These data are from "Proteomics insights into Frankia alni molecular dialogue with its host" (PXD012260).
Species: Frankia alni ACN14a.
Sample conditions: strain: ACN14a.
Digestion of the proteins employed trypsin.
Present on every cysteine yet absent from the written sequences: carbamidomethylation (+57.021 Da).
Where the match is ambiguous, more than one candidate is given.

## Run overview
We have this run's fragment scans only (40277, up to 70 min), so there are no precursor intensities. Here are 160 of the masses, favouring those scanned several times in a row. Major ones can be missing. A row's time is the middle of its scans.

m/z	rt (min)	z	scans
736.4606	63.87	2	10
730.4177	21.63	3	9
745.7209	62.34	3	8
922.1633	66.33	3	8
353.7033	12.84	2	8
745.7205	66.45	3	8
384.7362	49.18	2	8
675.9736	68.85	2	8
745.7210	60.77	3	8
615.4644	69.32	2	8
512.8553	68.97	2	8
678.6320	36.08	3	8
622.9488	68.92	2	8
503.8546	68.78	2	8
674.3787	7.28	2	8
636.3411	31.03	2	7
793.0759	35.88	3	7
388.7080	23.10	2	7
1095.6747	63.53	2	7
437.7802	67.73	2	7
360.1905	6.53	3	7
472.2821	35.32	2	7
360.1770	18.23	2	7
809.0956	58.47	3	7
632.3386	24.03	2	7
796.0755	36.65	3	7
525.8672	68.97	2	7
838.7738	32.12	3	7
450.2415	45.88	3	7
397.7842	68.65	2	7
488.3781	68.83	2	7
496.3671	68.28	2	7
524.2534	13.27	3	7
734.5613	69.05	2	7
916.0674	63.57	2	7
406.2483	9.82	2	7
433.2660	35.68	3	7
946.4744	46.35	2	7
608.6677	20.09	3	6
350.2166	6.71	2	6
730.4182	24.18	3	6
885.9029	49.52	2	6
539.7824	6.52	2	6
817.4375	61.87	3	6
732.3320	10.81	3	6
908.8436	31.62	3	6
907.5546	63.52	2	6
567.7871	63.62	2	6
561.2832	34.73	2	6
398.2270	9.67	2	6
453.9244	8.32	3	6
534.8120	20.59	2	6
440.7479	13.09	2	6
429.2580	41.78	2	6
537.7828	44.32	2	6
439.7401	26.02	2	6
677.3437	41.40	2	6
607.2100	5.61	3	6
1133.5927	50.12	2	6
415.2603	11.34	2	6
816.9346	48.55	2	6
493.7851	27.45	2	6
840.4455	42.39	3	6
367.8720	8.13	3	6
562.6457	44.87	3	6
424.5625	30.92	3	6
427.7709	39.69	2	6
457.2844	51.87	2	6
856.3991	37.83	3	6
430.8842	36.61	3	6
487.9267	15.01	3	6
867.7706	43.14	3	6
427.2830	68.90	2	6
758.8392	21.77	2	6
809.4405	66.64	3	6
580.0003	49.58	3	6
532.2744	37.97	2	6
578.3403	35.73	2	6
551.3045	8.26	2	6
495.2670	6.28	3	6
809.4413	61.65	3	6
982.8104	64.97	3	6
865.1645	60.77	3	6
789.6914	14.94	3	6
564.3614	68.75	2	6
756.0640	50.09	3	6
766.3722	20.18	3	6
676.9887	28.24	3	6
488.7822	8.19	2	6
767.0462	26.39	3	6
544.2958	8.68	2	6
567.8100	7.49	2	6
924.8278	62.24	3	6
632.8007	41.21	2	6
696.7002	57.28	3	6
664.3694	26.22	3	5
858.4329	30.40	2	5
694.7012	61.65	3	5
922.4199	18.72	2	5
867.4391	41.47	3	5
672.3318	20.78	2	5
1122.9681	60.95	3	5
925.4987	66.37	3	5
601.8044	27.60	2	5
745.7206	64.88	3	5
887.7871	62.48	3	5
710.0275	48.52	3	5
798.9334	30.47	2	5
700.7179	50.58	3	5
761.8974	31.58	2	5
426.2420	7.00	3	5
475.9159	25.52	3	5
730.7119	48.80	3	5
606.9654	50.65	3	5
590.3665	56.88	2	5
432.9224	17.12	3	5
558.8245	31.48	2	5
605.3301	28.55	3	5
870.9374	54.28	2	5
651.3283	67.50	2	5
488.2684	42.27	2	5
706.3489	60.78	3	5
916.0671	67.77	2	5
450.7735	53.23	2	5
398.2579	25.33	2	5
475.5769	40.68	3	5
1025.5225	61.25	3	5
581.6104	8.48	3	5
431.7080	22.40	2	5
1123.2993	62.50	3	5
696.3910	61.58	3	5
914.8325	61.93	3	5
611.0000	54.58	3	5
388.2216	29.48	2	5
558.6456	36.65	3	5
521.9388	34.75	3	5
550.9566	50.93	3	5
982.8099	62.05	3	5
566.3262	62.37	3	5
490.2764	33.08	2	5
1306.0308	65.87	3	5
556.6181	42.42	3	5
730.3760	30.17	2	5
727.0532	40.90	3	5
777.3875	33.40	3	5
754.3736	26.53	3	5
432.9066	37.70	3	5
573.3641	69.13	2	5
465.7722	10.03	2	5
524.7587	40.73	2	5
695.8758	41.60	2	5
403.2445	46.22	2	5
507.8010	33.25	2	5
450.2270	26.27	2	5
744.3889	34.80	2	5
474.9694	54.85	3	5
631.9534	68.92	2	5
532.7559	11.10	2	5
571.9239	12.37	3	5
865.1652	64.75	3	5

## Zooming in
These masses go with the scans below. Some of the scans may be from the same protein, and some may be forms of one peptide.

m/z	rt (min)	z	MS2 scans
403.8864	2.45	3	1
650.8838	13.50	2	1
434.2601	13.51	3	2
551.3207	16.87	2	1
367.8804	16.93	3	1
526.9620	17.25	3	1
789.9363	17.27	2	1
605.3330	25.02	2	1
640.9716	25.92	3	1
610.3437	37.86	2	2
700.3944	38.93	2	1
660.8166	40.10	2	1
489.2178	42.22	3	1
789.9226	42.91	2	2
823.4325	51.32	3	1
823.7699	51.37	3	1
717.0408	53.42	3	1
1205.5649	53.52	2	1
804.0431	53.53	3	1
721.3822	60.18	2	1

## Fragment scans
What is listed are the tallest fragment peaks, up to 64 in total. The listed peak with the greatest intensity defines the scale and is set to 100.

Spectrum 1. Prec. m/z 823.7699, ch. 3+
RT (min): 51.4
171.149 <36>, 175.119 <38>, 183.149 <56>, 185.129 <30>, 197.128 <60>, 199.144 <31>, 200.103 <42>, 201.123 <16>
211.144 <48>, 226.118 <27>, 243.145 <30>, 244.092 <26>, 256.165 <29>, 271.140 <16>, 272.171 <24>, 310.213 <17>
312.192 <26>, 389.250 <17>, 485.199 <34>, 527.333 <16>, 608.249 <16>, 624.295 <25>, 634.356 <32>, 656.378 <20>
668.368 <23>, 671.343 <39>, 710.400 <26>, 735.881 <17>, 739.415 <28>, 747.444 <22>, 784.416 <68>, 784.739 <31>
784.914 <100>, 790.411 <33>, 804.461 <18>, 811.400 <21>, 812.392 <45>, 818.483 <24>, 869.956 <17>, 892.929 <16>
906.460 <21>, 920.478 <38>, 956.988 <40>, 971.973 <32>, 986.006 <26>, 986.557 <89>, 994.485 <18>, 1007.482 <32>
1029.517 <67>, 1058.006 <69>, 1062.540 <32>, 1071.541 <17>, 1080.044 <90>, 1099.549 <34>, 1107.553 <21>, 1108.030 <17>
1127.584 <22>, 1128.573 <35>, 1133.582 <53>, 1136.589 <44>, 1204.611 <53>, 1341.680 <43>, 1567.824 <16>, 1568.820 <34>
Candidate peptides: {"VPLTSMTINAVHAAEETAGSVNKK picked at isotope +1": "very high, 99%"}
Ion assignments:
ion	m/z
y3	389.250
y8	804.461
y10	1062.540
y11	1133.582
y12	1204.611
y13	1341.680
y13++	671.343
y17++	869.956
y18++	920.478
y19++	986.006
y20++	1029.517
y21++	1080.044
y22++	1136.589
y23+++	790.411
b2	197.128
b3	310.213
b13++	668.368
y21-NH3++	1071.541
y22-H2O++	1127.584
PLT internal	312.192

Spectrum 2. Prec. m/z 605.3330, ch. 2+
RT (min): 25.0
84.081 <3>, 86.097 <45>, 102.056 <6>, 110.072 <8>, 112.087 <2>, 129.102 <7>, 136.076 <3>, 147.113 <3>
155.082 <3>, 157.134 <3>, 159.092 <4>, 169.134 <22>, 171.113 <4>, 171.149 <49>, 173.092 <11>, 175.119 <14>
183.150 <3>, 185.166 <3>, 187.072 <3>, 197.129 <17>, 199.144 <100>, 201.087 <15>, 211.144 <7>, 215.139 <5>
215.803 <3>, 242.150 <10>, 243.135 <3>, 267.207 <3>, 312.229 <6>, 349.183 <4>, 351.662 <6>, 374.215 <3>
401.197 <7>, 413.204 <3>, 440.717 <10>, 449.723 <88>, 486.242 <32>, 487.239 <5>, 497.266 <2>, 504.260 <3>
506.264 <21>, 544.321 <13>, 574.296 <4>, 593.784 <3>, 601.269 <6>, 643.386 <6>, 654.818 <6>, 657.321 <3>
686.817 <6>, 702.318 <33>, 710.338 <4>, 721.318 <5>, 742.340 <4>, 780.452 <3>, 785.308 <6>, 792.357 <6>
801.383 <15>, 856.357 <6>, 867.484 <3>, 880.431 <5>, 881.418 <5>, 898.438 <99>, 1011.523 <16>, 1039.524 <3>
Candidate peptides: {"VVLPVTDHSSR": "very high, 99%"}
Ion assignments:
ion	m/z
y1	175.119
y3	349.183
y4	486.242
y5	601.269
y6	702.318
y6++	351.662
y7	801.383
y7++	401.197
y8	898.438
y8++	449.723
y9	1011.523
y9++	506.264
b2	199.144
b3	312.229
y8-H2O	880.431
y8-NH3	881.418
y8-H2O++	440.717
a2	171.149
PV-CO internal	169.134
LP-CO internal	183.150
PV internal	197.129
LP internal	211.144
PVTD internal	413.204
L/I immonium	86.097
H immonium	110.072
R-NH3 immonium	112.087
Probable co-eluting peptide: AEIEGEM[Oxidation]GDSHVGLQAR (3+), giving b2 201.087, y3 374.215, y5 544.321, y6 643.386, y7 780.452, y8 867.484, y10 1039.524

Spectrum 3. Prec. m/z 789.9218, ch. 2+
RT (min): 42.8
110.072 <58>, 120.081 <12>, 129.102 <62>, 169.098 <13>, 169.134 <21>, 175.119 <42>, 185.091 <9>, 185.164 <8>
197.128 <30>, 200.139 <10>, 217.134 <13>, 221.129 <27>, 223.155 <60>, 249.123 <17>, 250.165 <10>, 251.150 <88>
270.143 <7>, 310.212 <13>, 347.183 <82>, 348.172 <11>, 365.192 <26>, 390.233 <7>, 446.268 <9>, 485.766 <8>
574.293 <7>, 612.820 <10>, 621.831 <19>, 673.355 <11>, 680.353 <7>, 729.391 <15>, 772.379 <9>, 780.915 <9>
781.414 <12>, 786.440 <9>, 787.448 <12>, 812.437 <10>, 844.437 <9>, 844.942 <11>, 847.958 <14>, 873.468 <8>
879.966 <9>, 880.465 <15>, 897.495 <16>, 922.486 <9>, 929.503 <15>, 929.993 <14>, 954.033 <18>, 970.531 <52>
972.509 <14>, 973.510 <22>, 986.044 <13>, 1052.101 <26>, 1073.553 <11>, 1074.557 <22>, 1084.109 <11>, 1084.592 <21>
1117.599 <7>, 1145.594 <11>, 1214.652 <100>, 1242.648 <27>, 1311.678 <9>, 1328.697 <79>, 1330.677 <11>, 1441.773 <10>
Candidate peptides: {"HLNPFPANTGEILR": "very high, 99%"}
Ion assignments:
ion	m/z
y1	175.119
y9	970.531
y9++	485.766
y10	1117.599
y11	1214.652
y12	1328.697
y13	1441.773
b2	251.150
b3	365.192
y12-NH3	1311.678
b3-H2O	347.183
a2	223.155
parent-H2O++	780.915
parent-NH3++	781.414
PA internal	169.098
H immonium	110.072
F immonium	120.081

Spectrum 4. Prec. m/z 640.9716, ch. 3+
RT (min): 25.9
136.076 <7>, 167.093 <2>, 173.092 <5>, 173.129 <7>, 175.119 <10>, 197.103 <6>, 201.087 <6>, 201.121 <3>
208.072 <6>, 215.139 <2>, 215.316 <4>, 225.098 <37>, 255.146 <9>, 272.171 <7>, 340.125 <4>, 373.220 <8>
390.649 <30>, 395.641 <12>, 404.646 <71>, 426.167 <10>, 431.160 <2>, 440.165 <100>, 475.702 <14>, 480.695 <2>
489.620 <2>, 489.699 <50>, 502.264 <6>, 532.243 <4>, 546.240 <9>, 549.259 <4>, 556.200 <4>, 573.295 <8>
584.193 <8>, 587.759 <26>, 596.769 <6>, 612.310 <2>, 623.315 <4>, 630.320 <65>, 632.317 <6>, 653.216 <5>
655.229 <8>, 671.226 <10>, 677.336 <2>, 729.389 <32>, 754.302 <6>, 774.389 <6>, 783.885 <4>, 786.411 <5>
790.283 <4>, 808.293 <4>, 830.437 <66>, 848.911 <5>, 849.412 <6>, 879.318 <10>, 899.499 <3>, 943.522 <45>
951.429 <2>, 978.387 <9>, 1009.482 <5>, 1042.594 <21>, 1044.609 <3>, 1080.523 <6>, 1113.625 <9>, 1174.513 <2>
Candidate peptides: {"SHDDESHAVITVGAETPR": "very high, 99%"}
Ion assignments:
ion	m/z
y1	175.119
y2	272.171
y3	373.220
y4	502.264
y5	573.295
y6	630.320
y7	729.389
y8	830.437
y9	943.522
y10	1042.594
y11	1113.625
y16++	848.911
b2	225.098
b3	340.125
b5	584.193
b6	671.226
b7	808.293
b7++	404.646
b8	879.318
b8++	440.165
b9	978.387
b9++	489.699
b10++	546.240
b11++	596.769
y2-NH3	255.146
y6-H2O	612.310
b6-H2O	653.216
b7-H2O	790.283
b7-H2O++	395.641
b8-H2O++	431.160
b9-H2O++	480.695
b11-H2O	1174.513
b11-H2O++	587.759
a2	197.103
a5	556.200
AE-CO internal	173.092
AE internal	201.087
IT internal	215.139
y16++ iso1	849.412

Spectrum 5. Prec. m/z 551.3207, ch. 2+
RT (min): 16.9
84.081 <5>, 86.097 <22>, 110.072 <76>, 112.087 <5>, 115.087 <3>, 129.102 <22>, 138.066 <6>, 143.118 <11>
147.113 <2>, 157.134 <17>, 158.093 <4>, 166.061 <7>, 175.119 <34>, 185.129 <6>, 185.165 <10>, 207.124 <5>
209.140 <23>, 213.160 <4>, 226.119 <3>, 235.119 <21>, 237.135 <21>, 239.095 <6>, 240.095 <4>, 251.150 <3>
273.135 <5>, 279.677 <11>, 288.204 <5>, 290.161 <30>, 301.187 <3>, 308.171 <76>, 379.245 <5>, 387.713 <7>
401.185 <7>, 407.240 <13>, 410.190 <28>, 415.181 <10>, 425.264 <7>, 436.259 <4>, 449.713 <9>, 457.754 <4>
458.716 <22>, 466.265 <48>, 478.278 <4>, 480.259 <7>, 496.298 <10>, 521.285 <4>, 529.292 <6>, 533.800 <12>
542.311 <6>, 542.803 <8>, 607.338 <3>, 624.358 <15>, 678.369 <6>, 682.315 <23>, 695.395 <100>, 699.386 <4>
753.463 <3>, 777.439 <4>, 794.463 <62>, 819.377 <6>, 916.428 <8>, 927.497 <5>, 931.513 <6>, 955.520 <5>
Candidate peptides: {"GLHVAQAHLR": "high, 90%"}
Ion assignments:
ion	m/z
y1	175.119
y2	288.204
y3	425.264
y4	496.298
y5	624.358
y6	695.395
y7	794.463
y8	931.513
y8++	466.265
b3	308.171
b4	407.240
b5	478.278
y1-NH3	158.093
y6-NH3	678.369
y7-NH3	777.439
y8-NH3++	457.754
b3-H2O	290.161
a2	143.118
a4	379.245
parent-H2O++	542.311
parent-NH3++	542.803
HV-CO internal	209.140
HV internal	237.135
LH internal	251.150
L/I immonium	86.097
H immonium	110.072
R-NH3 immonium	112.087

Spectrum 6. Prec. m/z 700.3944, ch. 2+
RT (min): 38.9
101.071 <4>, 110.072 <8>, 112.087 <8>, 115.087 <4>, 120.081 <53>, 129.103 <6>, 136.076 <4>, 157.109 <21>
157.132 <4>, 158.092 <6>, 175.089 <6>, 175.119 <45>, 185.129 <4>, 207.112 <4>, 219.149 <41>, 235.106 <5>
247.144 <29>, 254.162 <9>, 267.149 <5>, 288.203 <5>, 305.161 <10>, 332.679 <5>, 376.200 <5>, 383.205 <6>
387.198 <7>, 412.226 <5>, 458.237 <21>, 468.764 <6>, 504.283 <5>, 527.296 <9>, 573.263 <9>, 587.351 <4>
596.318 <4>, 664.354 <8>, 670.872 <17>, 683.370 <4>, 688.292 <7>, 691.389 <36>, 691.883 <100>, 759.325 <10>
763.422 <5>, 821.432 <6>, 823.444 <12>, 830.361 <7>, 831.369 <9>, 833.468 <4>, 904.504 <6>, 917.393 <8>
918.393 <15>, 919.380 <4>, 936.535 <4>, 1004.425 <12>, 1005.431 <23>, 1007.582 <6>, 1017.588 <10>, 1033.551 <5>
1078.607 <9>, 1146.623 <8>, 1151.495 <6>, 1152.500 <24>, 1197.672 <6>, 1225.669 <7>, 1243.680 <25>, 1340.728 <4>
Candidate peptides: {"RPEIAAANIAAFR": "very high, 99%"}
Ion assignments:
ion	m/z
y1	175.119
y6	691.389
y8	833.468
y9	904.504
y10	1017.588
y11	1146.623
y12	1243.680
b2	254.162
b3	383.205
b8	823.444
b8++	412.226
b9	936.535
b9++	468.764
b10++	504.283
b11	1078.607
b12	1225.669
y1-H2O	157.109
y1-NH3	158.092
y2-NH3	305.161
y3-NH3	376.200
a12	1197.672
parent-NH3++	691.883
IA-CO internal	157.132
IA internal	185.129
R-NH3 immonium	112.087
F immonium	120.081
Probable co-eluting peptide: VFFSSAADDAPDR (2+), giving b2 247.144, y3 387.198, y4 458.237, y5 573.263, y6 688.292, y7 759.325, y8 830.361, y9 917.393, y10 1004.425, y11 1151.495

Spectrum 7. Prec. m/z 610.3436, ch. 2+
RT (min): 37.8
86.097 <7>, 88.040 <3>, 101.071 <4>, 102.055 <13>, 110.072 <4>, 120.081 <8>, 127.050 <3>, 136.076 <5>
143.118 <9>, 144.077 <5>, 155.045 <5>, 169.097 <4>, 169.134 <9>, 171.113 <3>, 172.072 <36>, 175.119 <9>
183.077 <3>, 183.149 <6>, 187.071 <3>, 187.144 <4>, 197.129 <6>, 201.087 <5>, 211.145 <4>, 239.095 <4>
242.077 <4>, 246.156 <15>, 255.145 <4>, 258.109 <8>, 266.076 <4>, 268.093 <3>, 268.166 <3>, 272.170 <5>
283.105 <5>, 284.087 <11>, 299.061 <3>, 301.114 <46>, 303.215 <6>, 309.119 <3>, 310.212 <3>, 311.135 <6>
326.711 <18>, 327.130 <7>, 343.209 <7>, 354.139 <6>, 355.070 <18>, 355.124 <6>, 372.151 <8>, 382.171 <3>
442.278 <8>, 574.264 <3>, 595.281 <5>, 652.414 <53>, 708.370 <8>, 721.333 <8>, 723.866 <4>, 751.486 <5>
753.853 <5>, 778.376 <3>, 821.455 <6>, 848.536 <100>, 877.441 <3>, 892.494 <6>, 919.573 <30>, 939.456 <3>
Candidate peptides: {"NGEAPVPIVAPR": "very high, 99%"}
Ion assignments:
ion	m/z
y1	175.119
y2	272.170
y3	343.209
y4	442.278
y6	652.414
y6++	326.711
y7	751.486
y8	848.536
y9	919.573
b2	172.072
b3	301.114
b4	372.151
y2-NH3	255.145
b2-NH3	155.045
b3-H2O	283.105
b3-NH3	284.087
b4-H2O	354.139
b4-NH3	355.124
a2	144.077
VA-CO internal	143.118
AP internal	169.097
PV-CO internal	169.134
VA internal	171.113
PI-CO internal	183.149
GE internal	187.071
PV internal	197.129
PI internal	211.145
GEA internal	258.109
APV internal	268.166
VPI internal	310.212
L/I immonium	86.097
E immonium	102.055
Probable co-eluting peptide: EAQALLEQYR (2+), giving b2 201.087, y4 595.281, y5 708.370, y6 821.455, y7 892.494

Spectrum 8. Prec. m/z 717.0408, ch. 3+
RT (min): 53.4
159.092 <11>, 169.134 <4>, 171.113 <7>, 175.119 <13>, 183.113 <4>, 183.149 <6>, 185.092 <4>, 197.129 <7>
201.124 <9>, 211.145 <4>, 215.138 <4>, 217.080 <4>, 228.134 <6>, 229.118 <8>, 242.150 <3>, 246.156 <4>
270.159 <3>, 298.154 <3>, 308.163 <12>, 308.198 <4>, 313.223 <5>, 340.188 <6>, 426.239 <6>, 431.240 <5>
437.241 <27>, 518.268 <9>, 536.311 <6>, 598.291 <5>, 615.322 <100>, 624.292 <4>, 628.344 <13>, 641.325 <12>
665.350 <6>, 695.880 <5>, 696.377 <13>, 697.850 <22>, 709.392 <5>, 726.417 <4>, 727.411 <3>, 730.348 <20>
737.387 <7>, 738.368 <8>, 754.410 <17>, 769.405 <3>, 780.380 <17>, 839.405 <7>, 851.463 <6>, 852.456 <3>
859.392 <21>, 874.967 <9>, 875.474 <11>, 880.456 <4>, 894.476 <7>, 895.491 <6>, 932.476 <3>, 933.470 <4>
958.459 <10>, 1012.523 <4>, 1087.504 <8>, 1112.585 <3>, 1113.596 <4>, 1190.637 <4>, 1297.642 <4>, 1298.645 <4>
Candidate peptides: {"VAGIANDIPPLEVEDPSGQAR picked at isotope +1": "very high, 99%"}
Ion assignments:
ion	m/z
y1	175.119
y2	246.156
y4	431.240
y5	518.268
y6	615.322
y6++	308.163
y7	730.348
y8	859.392
y9	958.459
y10	1087.504
y12	1297.642
y13++	697.850
b2	171.113
b3	228.134
b7	641.325
b8	754.410
b9	851.463
b12	1190.637
y6-NH3	598.291
b8-NH3	737.387
a8	726.417
IP-CO internal	183.149
PS internal	185.092
DI-CO internal	201.124
IP internal	211.145
DI internal	229.118
AGI internal	242.150
IPP internal	308.198
PLE internal	340.188
PPLE internal	437.241
PPLEV internal	536.311
PPLEVE internal	665.350
y12 iso1	1298.645

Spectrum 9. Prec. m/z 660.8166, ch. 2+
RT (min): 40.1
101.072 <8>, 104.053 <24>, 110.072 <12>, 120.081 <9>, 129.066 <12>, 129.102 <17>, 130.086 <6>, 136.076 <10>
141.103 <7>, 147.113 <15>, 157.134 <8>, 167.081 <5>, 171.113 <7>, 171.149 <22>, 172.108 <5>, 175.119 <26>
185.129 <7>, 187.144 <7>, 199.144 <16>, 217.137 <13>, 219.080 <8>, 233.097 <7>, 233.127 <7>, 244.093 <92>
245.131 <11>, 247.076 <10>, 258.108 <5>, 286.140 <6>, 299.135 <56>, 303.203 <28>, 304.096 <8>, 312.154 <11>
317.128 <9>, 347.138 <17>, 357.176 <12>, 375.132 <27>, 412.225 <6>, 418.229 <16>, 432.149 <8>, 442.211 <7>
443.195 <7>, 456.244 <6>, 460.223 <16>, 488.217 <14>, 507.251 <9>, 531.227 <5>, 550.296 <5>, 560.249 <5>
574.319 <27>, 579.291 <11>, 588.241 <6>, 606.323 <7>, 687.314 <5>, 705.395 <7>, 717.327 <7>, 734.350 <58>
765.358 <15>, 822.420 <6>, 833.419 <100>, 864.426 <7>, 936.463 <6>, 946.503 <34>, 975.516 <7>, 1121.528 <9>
Candidate peptides: {"AGDMIVCGVDGVK": "very high, 99%"}
Ion assignments:
ion	m/z
y1	147.113
y3	303.203
y4	418.229
y6	574.319
y7	734.350
y8	833.419
y9	946.503
b2	129.066
b3	244.093
b4	375.132
b5	488.217
y1-H2O	129.102
y1-NH3	130.086
y7-NH3	717.327
a2	101.072
a4	347.138
a5	460.223
MI-CO internal	217.137
DM-CO internal	219.080
MI internal	245.131
DM internal	247.076
GDM internal	304.096
VCG internal	317.128
M immonium	104.053

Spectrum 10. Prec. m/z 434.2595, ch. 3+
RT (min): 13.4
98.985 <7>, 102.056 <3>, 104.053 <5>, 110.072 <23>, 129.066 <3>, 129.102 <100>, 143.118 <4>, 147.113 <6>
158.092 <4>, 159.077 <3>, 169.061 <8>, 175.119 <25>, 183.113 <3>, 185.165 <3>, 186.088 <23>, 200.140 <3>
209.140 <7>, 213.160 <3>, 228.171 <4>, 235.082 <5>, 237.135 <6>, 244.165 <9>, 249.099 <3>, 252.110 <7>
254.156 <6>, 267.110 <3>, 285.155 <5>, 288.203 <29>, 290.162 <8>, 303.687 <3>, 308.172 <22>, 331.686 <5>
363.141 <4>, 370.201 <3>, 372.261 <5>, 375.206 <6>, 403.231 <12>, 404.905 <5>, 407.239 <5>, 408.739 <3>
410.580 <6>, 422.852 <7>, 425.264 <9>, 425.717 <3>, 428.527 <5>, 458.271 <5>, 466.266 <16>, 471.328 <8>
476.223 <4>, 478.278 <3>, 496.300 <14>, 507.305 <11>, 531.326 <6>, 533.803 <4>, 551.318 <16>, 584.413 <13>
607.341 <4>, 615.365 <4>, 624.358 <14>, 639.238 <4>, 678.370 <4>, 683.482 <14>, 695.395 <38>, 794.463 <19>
Against scan 5, the neutral mass is about 199.13 Da heavier. Shared peaks include scan 5's y1, y2, y3, y4, y5, y6, y7 and y8++. Moved by the same mass: scan 5's b3 to 507.305 (b5 here).
Candidate peptides: {"AKGLHVAQAHLR": "very high, 99%"}
Ion assignments:
ion	m/z
y1	175.119
y2	288.203
y3	425.264
y4	496.300
y5	624.358
y6	695.395
y7	794.463
y8++	466.266
y10++	551.318
y11++	615.365
y11+++	410.580
b2	200.140
b5	507.305
b5++	254.156
b6++	303.687
y1-NH3	158.092
y6-NH3	678.370
b2-NH3	183.113
HV-CO internal	209.140
HV internal	237.135
GLH internal	308.172
GLHV internal	407.239
H immonium	110.072

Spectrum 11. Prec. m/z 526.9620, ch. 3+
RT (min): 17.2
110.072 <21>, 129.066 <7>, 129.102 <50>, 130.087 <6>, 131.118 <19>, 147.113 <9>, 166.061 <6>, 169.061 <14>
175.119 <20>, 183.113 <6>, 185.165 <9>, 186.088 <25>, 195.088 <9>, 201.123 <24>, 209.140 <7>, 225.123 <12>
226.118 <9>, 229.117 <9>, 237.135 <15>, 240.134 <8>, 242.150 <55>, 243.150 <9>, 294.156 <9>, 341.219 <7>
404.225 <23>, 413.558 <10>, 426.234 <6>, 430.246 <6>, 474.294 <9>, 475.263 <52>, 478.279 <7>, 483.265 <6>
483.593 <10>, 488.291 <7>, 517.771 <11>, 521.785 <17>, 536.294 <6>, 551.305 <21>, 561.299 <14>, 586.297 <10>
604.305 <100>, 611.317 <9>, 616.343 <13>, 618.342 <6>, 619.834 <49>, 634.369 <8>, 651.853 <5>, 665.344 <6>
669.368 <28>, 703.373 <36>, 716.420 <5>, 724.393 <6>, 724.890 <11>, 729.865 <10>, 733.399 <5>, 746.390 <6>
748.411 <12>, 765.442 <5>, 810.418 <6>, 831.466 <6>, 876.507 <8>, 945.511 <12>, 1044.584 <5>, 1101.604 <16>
Candidate peptides: {"IQVHGVNKVEAGTAR": "very high, 99%"}
Ion assignments:
ion	m/z
y1	175.119
y4	404.225
y5	475.263
y6	604.305
y7	703.373
y8	831.466
y9	945.511
y10	1044.584
y11	1101.604
y11++	551.305
y12++	619.834
y12+++	413.558
y13++	669.368
y14++	733.399
b2	242.150
b3	341.219
b4	478.279
b6	634.369
b7	748.411
b8	876.507
b9++	488.291
y6-H2O	586.297
y12-NH3++	611.317
y14-H2O++	724.393
y14-NH3++	724.890
b2-NH3	225.123
b8-NH3++	430.246
AG internal	129.066
HG internal	195.088
VE-CO internal	201.123
VH-CO internal	209.140
VE internal	229.117
VH internal	237.135
VHG internal	294.156
H immonium	110.072

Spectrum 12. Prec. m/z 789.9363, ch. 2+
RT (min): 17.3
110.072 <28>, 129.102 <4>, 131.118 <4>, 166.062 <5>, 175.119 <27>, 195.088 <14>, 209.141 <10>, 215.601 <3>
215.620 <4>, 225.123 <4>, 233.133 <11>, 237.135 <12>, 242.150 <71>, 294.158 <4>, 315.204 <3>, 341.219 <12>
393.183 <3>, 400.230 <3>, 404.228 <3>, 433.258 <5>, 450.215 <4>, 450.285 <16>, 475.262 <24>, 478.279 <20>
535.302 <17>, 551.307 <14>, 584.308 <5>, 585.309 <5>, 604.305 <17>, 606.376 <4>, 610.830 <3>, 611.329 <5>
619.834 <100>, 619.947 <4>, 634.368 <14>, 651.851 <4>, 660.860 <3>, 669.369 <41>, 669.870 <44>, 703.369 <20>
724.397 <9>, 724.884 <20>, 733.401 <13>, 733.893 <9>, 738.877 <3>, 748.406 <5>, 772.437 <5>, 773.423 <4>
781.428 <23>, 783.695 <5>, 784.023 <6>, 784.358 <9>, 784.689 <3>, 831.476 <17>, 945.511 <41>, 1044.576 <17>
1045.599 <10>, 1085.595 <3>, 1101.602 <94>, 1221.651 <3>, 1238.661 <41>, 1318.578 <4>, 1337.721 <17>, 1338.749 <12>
The same neutral mass as scan 11, in a different charge state and at about the same time. Recurring here: scan 11's y8, y9, y10, y11, y11++, y12++, y13++ and y14++.
Candidate peptides: {"IQVHGVNKVEAGTAR": "very high, 99%"}
Ion assignments:
ion	m/z
y1	175.119
y4	404.228
y5	475.262
y6	604.305
y7	703.369
y8	831.476
y9	945.511
y10	1044.576
y11	1101.602
y11++	551.307
y12	1238.661
y12++	619.834
y13	1337.721
y13++	669.369
y14++	733.401
b2	242.150
b3	341.219
b4	478.279
b5	535.302
b6	634.368
b7	748.406
y12-H2O++	610.830
y12-NH3++	611.329
y13-NH3++	660.860
y14-H2O++	724.397
y14-NH3++	724.884
b2-NH3	225.123
a4	450.285
a6	606.376
parent-NH3++	781.428
HG internal	195.088
VH-CO internal	209.141
VH internal	237.135
VHG internal	294.158
H immonium	110.072
y13++ iso1	669.870

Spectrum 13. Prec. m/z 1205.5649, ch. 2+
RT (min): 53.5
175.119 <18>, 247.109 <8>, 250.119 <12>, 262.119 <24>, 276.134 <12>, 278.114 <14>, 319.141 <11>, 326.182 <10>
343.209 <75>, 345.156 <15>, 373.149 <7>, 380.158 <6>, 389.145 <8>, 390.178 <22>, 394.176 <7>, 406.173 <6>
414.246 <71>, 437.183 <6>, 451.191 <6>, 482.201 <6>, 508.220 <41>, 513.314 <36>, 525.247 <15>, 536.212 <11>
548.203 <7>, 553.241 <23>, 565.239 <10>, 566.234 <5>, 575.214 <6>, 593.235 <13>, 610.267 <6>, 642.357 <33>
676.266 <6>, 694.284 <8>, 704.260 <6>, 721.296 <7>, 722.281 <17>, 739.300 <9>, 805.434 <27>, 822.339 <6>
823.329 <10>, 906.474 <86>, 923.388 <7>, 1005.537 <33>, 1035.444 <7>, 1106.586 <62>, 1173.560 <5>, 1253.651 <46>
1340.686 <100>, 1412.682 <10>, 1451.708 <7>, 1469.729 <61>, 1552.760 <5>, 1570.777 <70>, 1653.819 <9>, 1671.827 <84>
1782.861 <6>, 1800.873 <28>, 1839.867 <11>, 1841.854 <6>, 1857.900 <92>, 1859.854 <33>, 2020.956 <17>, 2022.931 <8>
Candidate peptides: {"AGFNYGETTESFTVTYEVAPAR": "very high, 99%"}
Ion assignments:
ion	m/z
y1	175.119
y3	343.209
y4	414.246
y5	513.314
y6	642.357
y8	906.474
y9	1005.537
y10	1106.586
y11	1253.651
y12	1340.686
y13	1469.729
y14	1570.777
y15	1671.827
y16	1800.873
y17	1857.900
y18	2020.956
b3	276.134
b4	390.178
b5	553.241
b6	610.267
b7	739.300
y3-NH3	326.182
y13-H2O	1451.708
y14-H2O	1552.760
y15-H2O	1653.819
y16-H2O	1782.861
y17-H2O	1839.867
b4-NH3	373.149
b5-NH3	536.212
b6-NH3	593.235
b7-H2O	721.296
b7-NH3	722.281
b8-H2O	822.339
b8-NH3	823.329
b9-H2O	923.388
a5	525.247
NY-CO internal	250.119
FN internal	262.119
NY internal	278.114
GFN internal	319.141
GFNY internal	482.201

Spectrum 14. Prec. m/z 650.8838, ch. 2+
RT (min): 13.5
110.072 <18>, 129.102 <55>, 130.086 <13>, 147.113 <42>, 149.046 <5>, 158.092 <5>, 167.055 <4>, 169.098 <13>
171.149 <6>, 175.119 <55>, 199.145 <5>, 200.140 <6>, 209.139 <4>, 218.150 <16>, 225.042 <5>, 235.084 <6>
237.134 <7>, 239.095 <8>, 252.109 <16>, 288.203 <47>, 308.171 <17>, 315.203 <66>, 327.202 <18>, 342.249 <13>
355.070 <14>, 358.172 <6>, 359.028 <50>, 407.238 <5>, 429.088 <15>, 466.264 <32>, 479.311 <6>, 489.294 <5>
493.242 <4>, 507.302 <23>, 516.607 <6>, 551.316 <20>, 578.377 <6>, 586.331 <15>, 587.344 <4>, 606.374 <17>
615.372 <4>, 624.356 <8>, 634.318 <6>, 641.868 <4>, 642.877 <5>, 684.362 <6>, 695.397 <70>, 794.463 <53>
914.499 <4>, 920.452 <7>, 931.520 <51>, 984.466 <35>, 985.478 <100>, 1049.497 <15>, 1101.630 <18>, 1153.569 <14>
The same neutral mass as scan 10, in a different charge state and at about the same time. Shared peaks include scan 10's y1, y2, y5, y6, y7, y8++, y10++ and y11++.
Candidate peptides: {"AKGLHVAQAHLR": "very high, 99%"}
Ion assignments:
ion	m/z
y1	175.119
y2	288.203
y5	624.356
y6	695.397
y7	794.463
y8	931.520
y8++	466.264
y10	1101.630
y10++	551.316
y11++	615.372
b2	200.140
b5	507.302
b6	606.374
y1-NH3	158.092
y8-NH3	914.499
b5-H2O	489.294
a5	479.311
a6	578.377
parent-H2O++	641.868
HV-CO internal	209.139
HV internal	237.134
GLH internal	308.171
GLHV internal	407.238
H immonium	110.072

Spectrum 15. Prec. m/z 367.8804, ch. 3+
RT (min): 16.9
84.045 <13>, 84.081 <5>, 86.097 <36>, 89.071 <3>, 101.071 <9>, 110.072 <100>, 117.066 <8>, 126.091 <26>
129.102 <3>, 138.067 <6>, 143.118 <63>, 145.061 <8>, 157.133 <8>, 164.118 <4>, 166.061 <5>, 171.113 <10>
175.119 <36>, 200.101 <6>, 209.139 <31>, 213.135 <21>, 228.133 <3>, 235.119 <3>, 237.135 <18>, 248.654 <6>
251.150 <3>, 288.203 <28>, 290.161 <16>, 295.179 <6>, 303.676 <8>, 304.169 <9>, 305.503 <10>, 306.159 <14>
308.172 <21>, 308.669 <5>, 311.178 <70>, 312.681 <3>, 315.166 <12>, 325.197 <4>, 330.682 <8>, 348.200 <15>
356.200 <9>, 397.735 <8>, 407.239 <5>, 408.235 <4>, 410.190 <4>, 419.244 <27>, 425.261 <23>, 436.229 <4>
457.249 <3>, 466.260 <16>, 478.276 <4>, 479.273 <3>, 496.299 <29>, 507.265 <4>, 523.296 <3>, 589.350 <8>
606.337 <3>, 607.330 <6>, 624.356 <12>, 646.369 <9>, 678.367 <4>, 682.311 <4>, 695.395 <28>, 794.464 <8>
The same neutral mass as scan 5, in a different charge state and at about the same time. Recurring here: that scan's y1, y2, y3, y4, y5, y6, y7 and y8++.
Candidate peptides: {"GLHVAQAHLR": "very high, 99%"}
Ion assignments:
ion	m/z
y1	175.119
y2	288.203
y3	425.261
y3++	213.135
y4	496.299
y4++	248.654
y5	624.356
y5++	312.681
y6	695.395
y6++	348.200
y7	794.464
y7++	397.735
y8++	466.260
y8+++	311.178
b2	171.113
b3	308.172
b4	407.239
b5	478.276
b6	606.337
y3-NH3	408.235
y4-NH3	479.273
y5-NH3	607.330
y5-NH3++	304.169
y6-NH3	678.367
b3-H2O	290.161
a2	143.118
AQ internal	200.101
HV-CO internal	209.139
HV internal	237.135
LH internal	251.150
HVAQ internal	436.229
Q-NH3 immonium	84.045
L/I immonium	86.097
Q immonium	101.071
H immonium	110.072

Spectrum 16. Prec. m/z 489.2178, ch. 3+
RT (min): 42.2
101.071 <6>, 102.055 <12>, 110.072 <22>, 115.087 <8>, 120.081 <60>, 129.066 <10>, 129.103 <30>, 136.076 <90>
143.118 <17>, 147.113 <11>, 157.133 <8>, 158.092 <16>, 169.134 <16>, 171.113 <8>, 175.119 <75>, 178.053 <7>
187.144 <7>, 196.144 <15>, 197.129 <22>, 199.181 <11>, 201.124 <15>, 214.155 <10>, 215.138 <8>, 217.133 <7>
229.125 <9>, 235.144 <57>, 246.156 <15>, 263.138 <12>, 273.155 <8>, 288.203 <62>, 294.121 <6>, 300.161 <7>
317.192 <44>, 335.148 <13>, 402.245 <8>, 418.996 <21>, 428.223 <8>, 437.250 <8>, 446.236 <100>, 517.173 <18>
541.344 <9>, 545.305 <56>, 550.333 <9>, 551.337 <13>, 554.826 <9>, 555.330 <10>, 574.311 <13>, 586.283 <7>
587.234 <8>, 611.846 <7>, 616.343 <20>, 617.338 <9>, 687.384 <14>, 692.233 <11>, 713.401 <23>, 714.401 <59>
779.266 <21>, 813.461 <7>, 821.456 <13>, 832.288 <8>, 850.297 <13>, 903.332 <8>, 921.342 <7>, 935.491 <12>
Candidate peptides: {"SPGDCFDAAVEAAR": "very high, 99%"}
Ion assignments:
ion	m/z
y1	175.119
y2	246.156
y3	317.192
y4	446.236
y5	545.305
y5++	273.155
y6	616.343
y7	687.384
b5	517.173
b7	779.266
b8	850.297
b9	921.342
y1-NH3	158.092
y4-H2O	428.223
b8-H2O	832.288
b9-H2O	903.332
PGDCFD internal	692.233
E immonium	102.055
F immonium	120.081

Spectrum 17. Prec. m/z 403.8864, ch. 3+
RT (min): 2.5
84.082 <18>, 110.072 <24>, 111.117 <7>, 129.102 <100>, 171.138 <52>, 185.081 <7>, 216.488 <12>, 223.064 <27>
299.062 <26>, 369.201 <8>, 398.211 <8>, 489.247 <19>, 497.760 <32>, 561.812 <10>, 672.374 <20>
Candidate peptides: {"SKANHGKRPNT": "high, 90%"}
Ion assignments:
ion	m/z
y6	672.374
y9++	497.760
y10++	561.812
y9-NH3++	489.247
parent-NH3+++	398.211
K-NH3 immonium	84.082
H immonium	110.072

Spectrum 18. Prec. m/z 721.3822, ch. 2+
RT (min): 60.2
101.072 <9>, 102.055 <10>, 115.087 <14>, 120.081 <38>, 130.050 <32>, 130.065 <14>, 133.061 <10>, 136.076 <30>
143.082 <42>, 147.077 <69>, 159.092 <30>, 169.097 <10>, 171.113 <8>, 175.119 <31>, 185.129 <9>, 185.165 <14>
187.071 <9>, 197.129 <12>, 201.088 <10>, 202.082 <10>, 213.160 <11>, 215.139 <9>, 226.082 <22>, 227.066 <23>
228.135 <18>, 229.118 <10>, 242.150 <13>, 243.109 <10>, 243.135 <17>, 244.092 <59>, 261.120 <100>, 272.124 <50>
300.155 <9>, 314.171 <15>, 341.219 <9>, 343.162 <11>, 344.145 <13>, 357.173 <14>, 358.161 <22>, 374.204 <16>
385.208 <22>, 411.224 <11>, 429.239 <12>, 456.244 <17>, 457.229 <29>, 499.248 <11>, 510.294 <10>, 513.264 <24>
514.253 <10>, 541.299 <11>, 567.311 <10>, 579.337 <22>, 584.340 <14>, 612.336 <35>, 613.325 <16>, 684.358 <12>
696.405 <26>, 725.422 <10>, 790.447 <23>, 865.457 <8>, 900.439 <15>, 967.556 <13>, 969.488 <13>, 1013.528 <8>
Candidate peptides: {"AAELAGVLEDVINQ": "very high, 99%"}
Ion assignments:
ion	m/z
y1	147.077
y2	261.120
y3	374.204
b2	143.082
b3	272.124
b4	385.208
b5	456.244
b6	513.264
b7	612.336
b8	725.422
b10	969.488
y1-NH3	130.050
y2-H2O	243.109
y2-NH3	244.092
y3-NH3	357.173
a2	115.087
a7	584.340
LA internal	185.129
VL-CO internal	185.165
AE internal	201.088
VL internal	213.160
EL-CO internal	215.139
IN internal	228.135
LAG internal	242.150
EL internal	243.135
AEL internal	314.171
LAGV internal	341.219
EDV internal	344.145
LED internal	358.161
VLED internal	457.229
Q immonium	101.072
E immonium	102.055

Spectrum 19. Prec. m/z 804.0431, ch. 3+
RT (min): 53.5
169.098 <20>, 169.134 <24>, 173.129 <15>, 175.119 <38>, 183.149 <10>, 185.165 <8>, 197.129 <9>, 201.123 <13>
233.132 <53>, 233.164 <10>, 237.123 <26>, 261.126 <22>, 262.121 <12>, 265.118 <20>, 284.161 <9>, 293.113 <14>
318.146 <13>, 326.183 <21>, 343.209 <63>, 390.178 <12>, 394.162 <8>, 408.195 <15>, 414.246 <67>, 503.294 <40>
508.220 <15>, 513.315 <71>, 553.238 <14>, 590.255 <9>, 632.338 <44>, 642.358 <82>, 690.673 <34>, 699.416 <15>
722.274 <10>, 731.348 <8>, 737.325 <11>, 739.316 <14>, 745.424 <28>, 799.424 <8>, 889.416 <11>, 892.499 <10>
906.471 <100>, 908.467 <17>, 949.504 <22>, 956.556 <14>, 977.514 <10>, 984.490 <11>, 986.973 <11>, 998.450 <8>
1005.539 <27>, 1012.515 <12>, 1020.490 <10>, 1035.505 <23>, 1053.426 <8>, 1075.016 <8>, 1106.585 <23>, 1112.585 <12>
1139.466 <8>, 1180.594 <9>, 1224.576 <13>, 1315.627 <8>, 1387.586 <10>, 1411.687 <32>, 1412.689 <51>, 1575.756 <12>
Same neutral mass as scan 13, in a different charge state and at about the same time. The peaks in common include scan 13's y1, y3, y4, y5, y6, y8, y9 and y10.
Candidate peptides: {"AGFNYGETTESFTVTYEVAPAR": "very high, 99%"}
Ion assignments:
ion	m/z
y1	175.119
y3	343.209
y4	414.246
y5	513.315
y6	642.358
y8	906.471
y9	1005.539
y10	1106.585
b4	390.178
b5	553.238
y3-NH3	326.183
b7-NH3	722.274
b10-NH3	1053.426
b11-H2O	1139.466
b13-H2O	1387.586
AP internal	169.098
TV-CO internal	173.129
TV internal	201.123
TY-CO internal	237.123
FN internal	262.121
TY internal	265.118
YE internal	293.113
TYE internal	394.162

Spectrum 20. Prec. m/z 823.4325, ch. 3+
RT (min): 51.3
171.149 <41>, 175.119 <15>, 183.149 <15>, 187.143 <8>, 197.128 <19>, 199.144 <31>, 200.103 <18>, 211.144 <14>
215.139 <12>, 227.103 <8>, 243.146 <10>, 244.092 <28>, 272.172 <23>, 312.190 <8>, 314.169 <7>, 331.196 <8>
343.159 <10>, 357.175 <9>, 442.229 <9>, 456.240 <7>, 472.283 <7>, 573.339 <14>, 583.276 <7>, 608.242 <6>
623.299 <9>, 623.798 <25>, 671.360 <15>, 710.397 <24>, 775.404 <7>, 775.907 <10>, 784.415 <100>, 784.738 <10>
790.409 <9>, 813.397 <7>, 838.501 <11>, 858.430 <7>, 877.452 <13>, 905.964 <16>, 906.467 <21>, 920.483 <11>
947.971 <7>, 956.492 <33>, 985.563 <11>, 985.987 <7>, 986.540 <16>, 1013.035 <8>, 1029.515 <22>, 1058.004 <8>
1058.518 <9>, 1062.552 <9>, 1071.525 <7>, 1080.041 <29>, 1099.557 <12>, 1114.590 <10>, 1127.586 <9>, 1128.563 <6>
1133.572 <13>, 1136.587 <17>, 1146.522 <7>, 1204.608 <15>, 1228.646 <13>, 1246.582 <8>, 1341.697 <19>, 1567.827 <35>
Candidate peptides: {"VPLTSMTINAVHAAEETAGSVNKK": "high, 90%"}
Ion assignments:
ion	m/z
y10	1062.552
y11	1133.572
y12	1204.608
y13	1341.697
y18++	920.483
y19++	985.987
y20++	1029.515
y21++	1080.041
y22++	1136.587
y23+++	790.409
b2	197.128
y21-NH3++	1071.525
y22-H2O++	1127.586
Probable co-eluting peptide: VVDQLTGWPELNEFKHTSIPR (3+), giving y1 175.119, b2 199.144, y2 272.172, b3 314.169, b4 442.229, y5 573.339, y6 710.397, y8 985.563, y10 1228.646, y13 1567.827

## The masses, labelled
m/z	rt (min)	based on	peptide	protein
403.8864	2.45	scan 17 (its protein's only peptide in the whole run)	SKANHGKRPNT	Uncharacterized protein (Q0RD42) (rests on one peptide)
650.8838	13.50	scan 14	AKGLHVAQAHLR	Oxidoreductase,alpha subunit (Q0RRU9)
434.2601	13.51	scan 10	AKGLHVAQAHLR	Oxidoreductase,alpha subunit (Q0RRU9)
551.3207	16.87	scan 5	GLHVAQAHLR	Oxidoreductase,alpha subunit (Q0RRU9)
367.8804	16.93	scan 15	GLHVAQAHLR	Oxidoreductase,alpha subunit (Q0RRU9)
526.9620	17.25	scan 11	IQVHGVNKVEAGTAR	Uncharacterized protein (Q0RFL2)
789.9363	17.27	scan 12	IQVHGVNKVEAGTAR	Uncharacterized protein (Q0RFL2)
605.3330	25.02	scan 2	VVLPVTDHSSR	Uncharacterized protein (Q0RFL2)
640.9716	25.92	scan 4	SHDDESHAVITVGAETPR	Uncharacterized protein (Q0RFL2)
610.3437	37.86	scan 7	NGEAPVPIVAPR	Oxidoreductase,alpha subunit (Q0RRU9)
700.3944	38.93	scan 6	RPEIAAANIAAFR	Oxidoreductase,alpha subunit (Q0RRU9)
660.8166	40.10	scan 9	AGDMIVCGVDGVK	Uncharacterized protein (Q0RFL2)
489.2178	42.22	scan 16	SPGDCFDAAVEAAR	Oxidoreductase,alpha subunit (Q0RRU9)
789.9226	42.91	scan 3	HLNPFPANTGEILR	Oxidoreductase,alpha subunit (Q0RRU9)
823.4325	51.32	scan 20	VPLTSMTINAVHAAEETAGSVNKK	Oxidoreductase,alpha subunit (Q0RRU9)
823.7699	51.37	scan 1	VPLTSMTINAVHAAEETAGSVNKK picked at isotope +1	Oxidoreductase,alpha subunit (Q0RRU9)
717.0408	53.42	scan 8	VAGIANDIPPLEVEDPSGQAR picked at isotope +1	Oxidoreductase,alpha subunit (Q0RRU9)
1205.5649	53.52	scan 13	AGFNYGETTESFTVTYEVAPAR	Oxidoreductase,alpha subunit (Q0RRU9)
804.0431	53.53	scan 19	AGFNYGETTESFTVTYEVAPAR	Oxidoreductase,alpha subunit (Q0RRU9)
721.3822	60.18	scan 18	AAELAGVLEDVINQ	Oxidoreductase,alpha subunit (Q0RRU9)

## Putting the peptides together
- Scans 1, 3, 5, 6, 7, 8, 10, 13, 14, 15, 16, 18, 19 and 20: 10 peptides of Oxidoreductase,alpha subunit (FRAAL1051, Q0RRU9). These scans cover residues 172-195, 231-265, 402-427, 536-556, 578-603 and 643-656 of its 656 residues.
- Scans 2, 4, 9, 11 and 12: 4 peptides of Uncharacterized protein (FRAAL5090, Q0RFL2). These scans cover residues 45-62, 71-85 and 144-167 of its 423 residues.